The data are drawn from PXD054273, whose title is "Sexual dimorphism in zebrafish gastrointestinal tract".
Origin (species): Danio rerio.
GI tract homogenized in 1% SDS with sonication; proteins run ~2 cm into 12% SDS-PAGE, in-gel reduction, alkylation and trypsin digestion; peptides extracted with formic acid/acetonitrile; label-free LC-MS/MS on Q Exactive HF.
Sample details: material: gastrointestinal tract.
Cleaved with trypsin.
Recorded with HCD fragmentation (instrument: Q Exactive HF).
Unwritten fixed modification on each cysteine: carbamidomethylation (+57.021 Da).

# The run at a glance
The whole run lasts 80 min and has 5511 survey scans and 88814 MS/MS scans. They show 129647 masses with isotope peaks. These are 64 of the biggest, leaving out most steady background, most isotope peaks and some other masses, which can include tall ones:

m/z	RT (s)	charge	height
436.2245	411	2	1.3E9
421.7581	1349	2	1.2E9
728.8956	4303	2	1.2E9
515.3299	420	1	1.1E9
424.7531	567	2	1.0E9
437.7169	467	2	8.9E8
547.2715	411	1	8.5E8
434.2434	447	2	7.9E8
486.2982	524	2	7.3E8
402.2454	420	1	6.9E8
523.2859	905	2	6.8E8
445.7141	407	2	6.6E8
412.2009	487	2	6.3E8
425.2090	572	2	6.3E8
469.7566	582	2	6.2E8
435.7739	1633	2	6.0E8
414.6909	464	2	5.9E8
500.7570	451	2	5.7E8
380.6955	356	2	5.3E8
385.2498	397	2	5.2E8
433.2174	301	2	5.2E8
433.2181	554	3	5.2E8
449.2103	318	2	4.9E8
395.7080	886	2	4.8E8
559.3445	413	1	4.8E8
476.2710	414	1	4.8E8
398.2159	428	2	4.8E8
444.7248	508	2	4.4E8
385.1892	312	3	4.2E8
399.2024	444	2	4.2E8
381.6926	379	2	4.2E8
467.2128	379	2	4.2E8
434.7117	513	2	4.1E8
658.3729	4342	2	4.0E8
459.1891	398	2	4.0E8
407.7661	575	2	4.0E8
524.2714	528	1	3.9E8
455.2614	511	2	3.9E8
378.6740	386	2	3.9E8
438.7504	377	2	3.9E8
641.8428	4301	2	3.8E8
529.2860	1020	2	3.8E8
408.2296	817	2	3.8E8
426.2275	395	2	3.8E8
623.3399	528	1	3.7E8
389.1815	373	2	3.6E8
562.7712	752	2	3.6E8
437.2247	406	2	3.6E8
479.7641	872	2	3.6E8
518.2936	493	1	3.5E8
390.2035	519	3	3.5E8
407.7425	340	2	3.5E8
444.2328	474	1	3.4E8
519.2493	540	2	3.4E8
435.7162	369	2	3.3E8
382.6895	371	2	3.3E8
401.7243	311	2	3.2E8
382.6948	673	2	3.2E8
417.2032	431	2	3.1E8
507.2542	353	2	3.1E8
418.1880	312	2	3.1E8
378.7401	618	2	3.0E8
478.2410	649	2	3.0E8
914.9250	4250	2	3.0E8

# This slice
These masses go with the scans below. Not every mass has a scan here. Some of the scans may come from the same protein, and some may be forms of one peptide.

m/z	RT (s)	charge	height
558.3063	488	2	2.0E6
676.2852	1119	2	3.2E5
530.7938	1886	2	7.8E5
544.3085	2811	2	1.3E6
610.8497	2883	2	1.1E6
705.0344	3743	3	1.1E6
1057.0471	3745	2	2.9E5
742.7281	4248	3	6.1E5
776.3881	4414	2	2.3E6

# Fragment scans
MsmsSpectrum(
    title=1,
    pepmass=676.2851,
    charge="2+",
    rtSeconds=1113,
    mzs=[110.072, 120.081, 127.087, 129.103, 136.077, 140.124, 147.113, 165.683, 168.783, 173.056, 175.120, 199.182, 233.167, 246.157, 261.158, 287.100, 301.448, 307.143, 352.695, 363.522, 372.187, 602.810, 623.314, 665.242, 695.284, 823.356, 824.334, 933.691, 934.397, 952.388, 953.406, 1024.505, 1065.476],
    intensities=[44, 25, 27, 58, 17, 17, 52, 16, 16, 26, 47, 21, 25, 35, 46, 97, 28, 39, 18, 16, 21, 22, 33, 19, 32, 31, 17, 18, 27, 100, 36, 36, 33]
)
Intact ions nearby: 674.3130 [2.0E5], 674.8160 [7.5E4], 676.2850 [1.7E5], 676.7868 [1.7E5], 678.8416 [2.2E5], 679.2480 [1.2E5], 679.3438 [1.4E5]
Possible sequences: {"DGNIEQCDLCK": "99%"}
From: Anoctamin (ano9b, E7F503)
Fragment annotation: 952.388 y7, 287.100 b3, 129.103 y1-H2O, 147.113 y1, 307.143 y2, 1065.476 y8, 695.284 y5, 823.356 y6, 173.056 b2

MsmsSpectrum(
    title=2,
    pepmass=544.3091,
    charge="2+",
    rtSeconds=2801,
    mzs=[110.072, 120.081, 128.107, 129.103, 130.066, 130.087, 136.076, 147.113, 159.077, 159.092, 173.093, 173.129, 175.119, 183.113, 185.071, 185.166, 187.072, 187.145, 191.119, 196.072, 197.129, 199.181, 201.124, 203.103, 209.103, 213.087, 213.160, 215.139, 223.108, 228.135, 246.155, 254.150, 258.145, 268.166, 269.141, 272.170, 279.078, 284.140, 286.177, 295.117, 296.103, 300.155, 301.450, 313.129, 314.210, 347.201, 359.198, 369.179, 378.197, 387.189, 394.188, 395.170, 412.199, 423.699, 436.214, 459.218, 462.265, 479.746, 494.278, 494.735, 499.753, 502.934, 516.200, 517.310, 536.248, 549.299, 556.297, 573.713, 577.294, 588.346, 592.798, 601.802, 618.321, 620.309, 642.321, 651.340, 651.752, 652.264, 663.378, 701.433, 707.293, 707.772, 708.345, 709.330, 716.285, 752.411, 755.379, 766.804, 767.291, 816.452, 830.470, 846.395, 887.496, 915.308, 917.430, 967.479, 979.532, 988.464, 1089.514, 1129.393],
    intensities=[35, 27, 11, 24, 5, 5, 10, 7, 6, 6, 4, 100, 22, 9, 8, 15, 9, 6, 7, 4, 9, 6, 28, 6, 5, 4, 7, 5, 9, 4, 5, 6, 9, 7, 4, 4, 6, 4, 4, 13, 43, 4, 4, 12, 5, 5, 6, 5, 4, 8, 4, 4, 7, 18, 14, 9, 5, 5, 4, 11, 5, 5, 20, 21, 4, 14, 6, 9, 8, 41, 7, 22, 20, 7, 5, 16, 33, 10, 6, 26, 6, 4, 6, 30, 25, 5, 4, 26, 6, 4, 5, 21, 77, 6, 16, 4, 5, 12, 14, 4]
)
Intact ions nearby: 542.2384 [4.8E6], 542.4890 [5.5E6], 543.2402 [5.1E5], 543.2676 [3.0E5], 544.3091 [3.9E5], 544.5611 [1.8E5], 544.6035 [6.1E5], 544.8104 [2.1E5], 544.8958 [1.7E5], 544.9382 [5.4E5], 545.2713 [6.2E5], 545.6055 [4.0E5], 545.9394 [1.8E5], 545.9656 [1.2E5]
Possible sequences: {"SIGEIAGLTAR": "99%"}
From: Vinculin (vcla, B3DI32)
Fragment annotation: 173.129 a2, 887.496 y9, 588.346 y6, 201.124 b2, 701.433 y7, 175.119 y1, 517.310 y5, 258.145 b3, 183.113 b2-H2O, 387.189 b4, 268.166 internal LTA-H2O, 369.179 b4-H2O, 347.201 y3, 830.470 y8, 246.155 y2, 286.177 internal LTA, 300.155 internal IGE

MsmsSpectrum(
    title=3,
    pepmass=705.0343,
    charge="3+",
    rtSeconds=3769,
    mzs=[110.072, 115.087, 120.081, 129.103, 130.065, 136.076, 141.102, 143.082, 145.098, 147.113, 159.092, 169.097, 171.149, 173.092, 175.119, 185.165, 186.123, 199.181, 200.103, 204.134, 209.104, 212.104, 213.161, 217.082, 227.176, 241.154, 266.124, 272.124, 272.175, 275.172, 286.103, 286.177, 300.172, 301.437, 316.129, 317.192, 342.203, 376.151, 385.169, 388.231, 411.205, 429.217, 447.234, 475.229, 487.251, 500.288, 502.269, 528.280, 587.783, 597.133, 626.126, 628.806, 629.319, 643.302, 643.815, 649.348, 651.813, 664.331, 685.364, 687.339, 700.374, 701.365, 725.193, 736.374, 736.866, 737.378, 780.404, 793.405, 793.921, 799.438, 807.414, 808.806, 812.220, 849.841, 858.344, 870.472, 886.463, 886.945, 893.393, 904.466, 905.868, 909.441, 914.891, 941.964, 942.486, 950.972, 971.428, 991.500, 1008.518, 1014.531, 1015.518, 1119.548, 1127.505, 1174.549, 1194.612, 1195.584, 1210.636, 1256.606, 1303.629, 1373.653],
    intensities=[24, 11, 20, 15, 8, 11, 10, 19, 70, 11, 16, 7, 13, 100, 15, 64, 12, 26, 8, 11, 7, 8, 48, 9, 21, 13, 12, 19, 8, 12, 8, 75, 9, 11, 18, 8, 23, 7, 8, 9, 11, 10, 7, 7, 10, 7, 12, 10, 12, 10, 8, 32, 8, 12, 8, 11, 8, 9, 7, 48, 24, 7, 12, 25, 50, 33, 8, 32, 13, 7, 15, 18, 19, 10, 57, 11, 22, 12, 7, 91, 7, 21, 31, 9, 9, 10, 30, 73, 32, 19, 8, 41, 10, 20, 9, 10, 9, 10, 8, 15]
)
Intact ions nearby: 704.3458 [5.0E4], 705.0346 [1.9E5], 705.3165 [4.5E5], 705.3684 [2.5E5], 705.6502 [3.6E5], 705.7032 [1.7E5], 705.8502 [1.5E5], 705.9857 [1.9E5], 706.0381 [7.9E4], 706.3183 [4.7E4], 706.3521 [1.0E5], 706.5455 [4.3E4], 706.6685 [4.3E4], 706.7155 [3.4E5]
Possible sequences: {"LVEWLVAQCGSAVGRPDAGK": "99%"}
From: Transgelin (tagln, A0A8M9QHD6)
Fragment annotation: 991.500 y19-H2O 2+, 185.165 a2, 736.866 y15 2+, 213.161 b2, 687.339 y14 2+, 793.405 y16 2+, 700.374 y7, 342.203 b3, 886.463 y17 2+, 1174.549 y12, 1014.531 y11, 159.092 W immonium, 1373.653 y14, 129.103 y1-H2O, 186.123 y2-H2O, 587.783 y12 2+, 275.172 y3, 643.302 y13-NH3 2+, 147.113 y1, 204.134 y2, 870.472 y9, 950.972 y18 2+, 528.280 b4, 487.251 y5, 941.964 y18-H2O 2+, 651.813 y13 2+, 799.438 y8, 500.288 a4

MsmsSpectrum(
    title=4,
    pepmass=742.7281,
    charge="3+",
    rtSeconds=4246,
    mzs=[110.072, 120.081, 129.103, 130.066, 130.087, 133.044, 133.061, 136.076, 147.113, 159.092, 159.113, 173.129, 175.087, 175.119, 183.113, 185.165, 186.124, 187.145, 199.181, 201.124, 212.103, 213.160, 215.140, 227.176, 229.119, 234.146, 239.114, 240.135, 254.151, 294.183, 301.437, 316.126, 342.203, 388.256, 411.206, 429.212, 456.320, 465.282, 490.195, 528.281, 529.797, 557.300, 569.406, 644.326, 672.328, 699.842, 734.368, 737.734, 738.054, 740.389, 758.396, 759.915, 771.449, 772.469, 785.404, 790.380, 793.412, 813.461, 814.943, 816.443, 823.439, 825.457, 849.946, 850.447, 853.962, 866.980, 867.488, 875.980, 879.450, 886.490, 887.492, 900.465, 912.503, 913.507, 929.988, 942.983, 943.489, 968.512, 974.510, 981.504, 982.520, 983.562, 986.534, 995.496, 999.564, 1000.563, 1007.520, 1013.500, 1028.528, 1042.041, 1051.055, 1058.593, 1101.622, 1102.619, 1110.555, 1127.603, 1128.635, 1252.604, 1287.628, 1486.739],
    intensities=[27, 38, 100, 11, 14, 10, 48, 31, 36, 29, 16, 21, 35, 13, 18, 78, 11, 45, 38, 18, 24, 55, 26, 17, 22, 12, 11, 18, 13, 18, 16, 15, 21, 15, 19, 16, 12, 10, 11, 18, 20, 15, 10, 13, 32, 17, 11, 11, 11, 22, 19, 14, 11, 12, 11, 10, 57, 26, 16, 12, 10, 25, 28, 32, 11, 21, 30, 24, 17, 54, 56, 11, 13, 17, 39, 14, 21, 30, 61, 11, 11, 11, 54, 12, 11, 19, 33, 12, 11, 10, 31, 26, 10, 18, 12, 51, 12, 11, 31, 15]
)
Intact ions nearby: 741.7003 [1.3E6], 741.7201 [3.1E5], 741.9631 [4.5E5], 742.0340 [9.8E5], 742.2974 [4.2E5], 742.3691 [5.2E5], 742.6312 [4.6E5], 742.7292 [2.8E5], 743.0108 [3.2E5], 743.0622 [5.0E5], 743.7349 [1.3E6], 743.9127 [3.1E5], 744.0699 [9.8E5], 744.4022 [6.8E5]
Compared with scan 3, the neutral mass is about 113.08 Da heavier. The peaks in common include scan 3's b2, b3 and b4. Shifted by that mass: that scan's y3 to 388.256 (y4 here), y7 to 813.461 (y8 here), y9 to 983.562 (y10 here), y11 to 1127.603 (y12 here), y12 to 1287.628 (y13 here).
Possible sequences: {"LVEWLVAQCGSAVGRPDAGKL": "99%"}
From: Transgelin (tagln, A0A8M9QHD6)
Fragment annotation: 185.165 a2, 793.412 y16 2+, 213.160 b2, 1127.603 y12, 1007.520 y19 2+, 850.447 y17 2+ iso1, 1287.628 y13, 159.092 W immonium, 849.946 y17 2+, 813.461 y8, 342.203 b3, 943.489 y18 2+ iso1, 528.281 b4, 699.842 y14-NH3 2+, 159.113 y3 2+, 429.212 internal EWL, 1486.739 y15, 388.256 y4, 942.983 y18 2+, 644.326 y13 2+, 983.562 y10, 133.044 C(cam) immonium

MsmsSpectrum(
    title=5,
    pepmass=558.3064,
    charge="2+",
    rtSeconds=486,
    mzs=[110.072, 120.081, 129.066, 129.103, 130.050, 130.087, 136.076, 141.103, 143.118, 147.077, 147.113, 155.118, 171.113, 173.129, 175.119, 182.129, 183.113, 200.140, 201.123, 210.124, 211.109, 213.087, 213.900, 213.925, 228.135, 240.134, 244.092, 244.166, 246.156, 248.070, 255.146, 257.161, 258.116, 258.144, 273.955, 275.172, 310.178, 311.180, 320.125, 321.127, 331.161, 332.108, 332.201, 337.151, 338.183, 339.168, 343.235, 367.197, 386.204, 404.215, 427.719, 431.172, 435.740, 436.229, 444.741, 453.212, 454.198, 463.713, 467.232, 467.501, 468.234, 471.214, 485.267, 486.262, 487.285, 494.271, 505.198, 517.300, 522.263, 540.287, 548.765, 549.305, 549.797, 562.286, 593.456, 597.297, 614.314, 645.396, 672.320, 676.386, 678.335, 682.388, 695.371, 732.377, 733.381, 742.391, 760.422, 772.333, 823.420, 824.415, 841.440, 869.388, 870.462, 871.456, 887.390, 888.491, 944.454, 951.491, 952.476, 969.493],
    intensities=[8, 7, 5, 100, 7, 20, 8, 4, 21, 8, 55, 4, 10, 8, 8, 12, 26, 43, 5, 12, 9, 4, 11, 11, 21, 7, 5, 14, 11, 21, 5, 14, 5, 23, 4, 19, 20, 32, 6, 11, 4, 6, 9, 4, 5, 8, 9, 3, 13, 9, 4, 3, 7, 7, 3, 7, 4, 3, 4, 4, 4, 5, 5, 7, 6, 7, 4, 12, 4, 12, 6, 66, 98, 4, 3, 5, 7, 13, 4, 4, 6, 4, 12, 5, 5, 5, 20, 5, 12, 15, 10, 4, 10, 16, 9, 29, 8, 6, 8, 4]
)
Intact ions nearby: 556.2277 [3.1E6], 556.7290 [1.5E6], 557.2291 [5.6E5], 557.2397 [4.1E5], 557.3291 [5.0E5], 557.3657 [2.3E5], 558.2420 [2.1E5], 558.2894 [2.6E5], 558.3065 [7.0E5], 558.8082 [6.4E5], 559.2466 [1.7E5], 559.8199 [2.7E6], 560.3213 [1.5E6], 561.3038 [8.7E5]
Possible sequences: {"QVQDKIEQK": "99%"}
From: Transgelin (tagln, A0A8M9QHD6)
Fragment annotation: 129.103 y1-H2O, 549.797 precursor-NH3 2+, 549.305 precursor-H2O 2+, 147.113 y1, 200.140 a2, 888.491 y7, 258.144 y2-NH3, 228.135 b2, 760.422 y6, 130.087 y1-NH3, 275.172 y2, 871.456 y7-NH3, 824.415 b7-NH3, 257.161 y2-H2O, 645.396 y5, 386.204 y3-H2O, 517.300 y4, 210.124 b2-H2O, 695.371 b6-NH3, 841.440 b7, 870.462 y7-H2O, 404.215 y3, 211.109 b2-NH3, 952.476 b8-NH3, 339.168 b3-NH3, 453.212 b4-H2O, 435.740 y7-H2O 2+, 436.229 y7-NH3 2+, 494.271 y8 2+, 951.491 b8-H2O, 485.267 y8-H2O 2+, 338.183 b3-H2O, 471.214 b4, 244.092 internal QD, 969.493 b8, 454.198 b4-NH3, 444.741 y7 2+

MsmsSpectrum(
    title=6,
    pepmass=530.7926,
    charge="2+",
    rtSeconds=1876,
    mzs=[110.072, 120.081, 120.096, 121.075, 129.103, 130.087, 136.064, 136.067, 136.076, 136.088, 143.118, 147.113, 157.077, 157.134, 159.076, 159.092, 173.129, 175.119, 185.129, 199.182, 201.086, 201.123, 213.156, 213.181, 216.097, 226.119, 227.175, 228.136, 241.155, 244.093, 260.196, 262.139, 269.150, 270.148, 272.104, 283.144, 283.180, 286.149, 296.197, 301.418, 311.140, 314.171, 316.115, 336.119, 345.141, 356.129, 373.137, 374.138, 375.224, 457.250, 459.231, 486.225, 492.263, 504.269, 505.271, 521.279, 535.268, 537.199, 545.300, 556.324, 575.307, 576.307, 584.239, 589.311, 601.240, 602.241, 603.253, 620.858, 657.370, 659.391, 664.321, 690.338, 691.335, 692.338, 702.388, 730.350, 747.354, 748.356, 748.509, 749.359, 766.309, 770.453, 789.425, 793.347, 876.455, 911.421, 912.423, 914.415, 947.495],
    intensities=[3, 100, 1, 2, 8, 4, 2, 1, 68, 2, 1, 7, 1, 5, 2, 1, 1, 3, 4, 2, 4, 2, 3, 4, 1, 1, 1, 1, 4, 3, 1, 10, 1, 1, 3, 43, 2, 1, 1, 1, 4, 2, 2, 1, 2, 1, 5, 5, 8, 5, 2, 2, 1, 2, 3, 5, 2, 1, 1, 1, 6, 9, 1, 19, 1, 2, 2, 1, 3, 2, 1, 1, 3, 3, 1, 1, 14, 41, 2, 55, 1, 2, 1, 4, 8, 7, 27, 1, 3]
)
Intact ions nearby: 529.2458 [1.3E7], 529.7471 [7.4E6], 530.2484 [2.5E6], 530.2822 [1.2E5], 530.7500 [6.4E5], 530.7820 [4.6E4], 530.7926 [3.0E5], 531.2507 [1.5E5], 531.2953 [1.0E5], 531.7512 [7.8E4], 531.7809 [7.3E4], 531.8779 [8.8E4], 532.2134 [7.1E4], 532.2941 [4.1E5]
Possible sequences: {"LASSLPGPYR": "99%"}
From: Vinculin (vcla, B3DI32)
Fragment annotation: 136.076 Y immonium, 589.311 y5, 876.455 y8, 157.134 a2, 185.129 b2, 175.119 y1, 947.495 y9, 789.425 y7, 702.388 y6, 492.263 y4
Looks chimeric with: FYGDAELDK/2 at m/z 529.25, with 147.113 y1, 262.139 y2, 311.140 b2, 375.224 y3, 504.269 y4, 575.307 y5, 747.354 y7

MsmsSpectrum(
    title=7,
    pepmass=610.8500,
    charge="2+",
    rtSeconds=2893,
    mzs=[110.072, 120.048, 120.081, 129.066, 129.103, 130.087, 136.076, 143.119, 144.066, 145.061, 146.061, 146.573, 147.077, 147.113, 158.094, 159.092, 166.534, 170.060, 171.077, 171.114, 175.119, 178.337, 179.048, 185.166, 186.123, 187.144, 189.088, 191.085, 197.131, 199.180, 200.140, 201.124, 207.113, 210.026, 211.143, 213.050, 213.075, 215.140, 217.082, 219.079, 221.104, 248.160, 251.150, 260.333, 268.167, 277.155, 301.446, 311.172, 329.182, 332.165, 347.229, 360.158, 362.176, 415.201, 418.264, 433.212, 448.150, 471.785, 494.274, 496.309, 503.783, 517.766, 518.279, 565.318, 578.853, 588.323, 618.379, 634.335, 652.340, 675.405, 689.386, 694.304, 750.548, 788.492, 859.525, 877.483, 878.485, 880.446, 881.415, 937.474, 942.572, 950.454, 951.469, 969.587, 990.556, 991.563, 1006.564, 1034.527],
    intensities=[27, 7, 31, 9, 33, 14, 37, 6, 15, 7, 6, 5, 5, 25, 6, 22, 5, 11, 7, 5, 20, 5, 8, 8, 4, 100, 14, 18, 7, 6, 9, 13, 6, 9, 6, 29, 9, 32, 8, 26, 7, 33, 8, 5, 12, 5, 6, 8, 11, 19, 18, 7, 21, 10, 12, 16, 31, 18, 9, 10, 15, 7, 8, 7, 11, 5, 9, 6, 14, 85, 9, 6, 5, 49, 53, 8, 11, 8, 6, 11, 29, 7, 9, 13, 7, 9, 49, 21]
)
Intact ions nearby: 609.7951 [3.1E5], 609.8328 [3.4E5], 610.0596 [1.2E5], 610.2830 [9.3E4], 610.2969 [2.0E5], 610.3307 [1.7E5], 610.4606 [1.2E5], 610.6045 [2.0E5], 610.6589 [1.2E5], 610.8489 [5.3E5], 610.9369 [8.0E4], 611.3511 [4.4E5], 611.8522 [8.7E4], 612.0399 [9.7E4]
Possible sequences: {"TLM(ox)ALGSIAVTK": "99%"}
From: Transgelin (tagln, A0A8M9QHD6)
Fragment annotation: 187.144 a2, 675.405 y7, 859.525 y9, 1006.564 y10, 788.492 y8, 129.103 y1-H2O, 248.160 y2, 215.140 b2, 219.079 internal M(ox)A, 147.113 y1, 362.176 b3, 332.165 internal LM(ox)A, 471.785 y10-CH4SO 2+, 347.229 y3, 191.085 internal M(ox)A-CO, 433.212 b4, 503.783 y10 2+, 130.087 y1-NH3, 201.124 internal SI, 418.264 y4, 329.182 internal ALGS, 578.853 precursor-CH4SO 2+, 415.201 b4-H2O, 618.379 y6, 145.061 internal GS, 197.131 b2-H2O, 143.119 internal LG-CO, 171.114 internal LG

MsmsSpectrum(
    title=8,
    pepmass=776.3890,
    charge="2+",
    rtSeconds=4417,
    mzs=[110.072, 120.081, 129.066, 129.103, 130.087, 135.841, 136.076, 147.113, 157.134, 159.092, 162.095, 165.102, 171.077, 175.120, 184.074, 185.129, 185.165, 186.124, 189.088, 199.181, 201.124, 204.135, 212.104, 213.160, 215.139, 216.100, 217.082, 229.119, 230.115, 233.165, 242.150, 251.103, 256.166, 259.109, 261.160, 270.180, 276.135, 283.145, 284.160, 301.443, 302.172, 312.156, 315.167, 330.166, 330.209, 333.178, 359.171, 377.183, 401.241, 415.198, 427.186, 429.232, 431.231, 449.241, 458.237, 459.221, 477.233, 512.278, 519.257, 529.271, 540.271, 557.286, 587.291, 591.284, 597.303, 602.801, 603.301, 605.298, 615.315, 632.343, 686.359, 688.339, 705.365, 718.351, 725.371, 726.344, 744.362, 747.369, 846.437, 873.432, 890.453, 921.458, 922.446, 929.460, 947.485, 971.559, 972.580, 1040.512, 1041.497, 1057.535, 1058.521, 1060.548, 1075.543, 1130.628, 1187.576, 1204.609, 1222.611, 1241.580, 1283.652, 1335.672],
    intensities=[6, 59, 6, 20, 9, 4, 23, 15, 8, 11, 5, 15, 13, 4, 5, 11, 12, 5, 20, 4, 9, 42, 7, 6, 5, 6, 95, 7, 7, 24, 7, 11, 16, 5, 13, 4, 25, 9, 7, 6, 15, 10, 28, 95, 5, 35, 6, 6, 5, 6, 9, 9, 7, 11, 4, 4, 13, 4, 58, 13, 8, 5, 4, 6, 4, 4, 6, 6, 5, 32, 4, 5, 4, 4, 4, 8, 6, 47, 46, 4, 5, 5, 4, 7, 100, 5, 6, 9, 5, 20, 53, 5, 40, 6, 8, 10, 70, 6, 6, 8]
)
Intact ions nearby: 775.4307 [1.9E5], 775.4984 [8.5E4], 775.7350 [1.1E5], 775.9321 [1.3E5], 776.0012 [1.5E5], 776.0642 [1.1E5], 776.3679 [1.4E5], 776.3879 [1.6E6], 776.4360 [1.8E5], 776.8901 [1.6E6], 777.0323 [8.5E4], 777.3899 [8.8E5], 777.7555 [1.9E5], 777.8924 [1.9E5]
Possible sequences: {"TDIFQTVDLWEGK": "99%"}
From: Transgelin (tagln, A0A8M9QHD6)
Fragment annotation: 947.485 y8, 330.166 b3, 217.082 b2, 1222.611 y10, 120.081 F immonium, 519.257 y4, 1058.521 y9-NH3, 747.369 y6, 846.437 y7, 204.135 y2, 1075.543 y9, 333.178 y3, 632.343 y5, 315.167 y3-H2O, 276.135 internal FQ, 233.165 internal IF-CO, 1057.535 y9-H2O, 129.103 y1-H2O, 189.088 a2, 147.113 y1, 302.172 a3, 261.160 internal IF, 477.233 b4, 529.271 y9-H2O 2+, 449.241 a4, 159.092 W immonium, 1204.609 y10-H2O, 312.156 b3-H2O, 130.087 y1-NH3, 201.124 internal TV, 429.232 internal TVDL, 229.119 internal DI, 230.115 internal QT, 212.104 internal QT-H2O, 415.198 internal DLW, 359.171 internal FQT-H2O, 605.298 b5, 603.301 y10-NH3 2+, 377.183 internal FQT, 186.124 y2-H2O, 615.315 y5-NH3, 602.801 y10-H2O 2+, 459.221 b4-H2O

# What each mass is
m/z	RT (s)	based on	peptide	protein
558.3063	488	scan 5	QVQDKIEQK	tagln
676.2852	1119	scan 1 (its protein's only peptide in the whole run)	DGNIEQCDLCK	ano9b (rests on one peptide)
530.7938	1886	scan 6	LASSLPGPYR	vcla
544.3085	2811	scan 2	SIGEIAGLTAR	vcla
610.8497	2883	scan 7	TLM(ox)ALGSIAVTK	tagln
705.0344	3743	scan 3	LVEWLVAQCGSAVGRPDAGK	tagln
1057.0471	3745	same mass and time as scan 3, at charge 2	LVEWLVAQCGSAVGRPDAGK	tagln
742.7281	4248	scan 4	LVEWLVAQCGSAVGRPDAGKL	tagln
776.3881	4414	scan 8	TDIFQTVDLWEGK	tagln

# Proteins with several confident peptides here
- Scans 2 and 6: 2 peptides of Vinculin (vcla, B3DI32). These scans cover residues 435-445 and 530-539 of its 1131 residues.
- Scans 3, 4, 5, 7 and 8: 5 peptides of Transgelin (tagln, A0A8M9QHD6). These scans cover residues 20-28, 37-57, 113-125 and 133-144 of its 206 residues.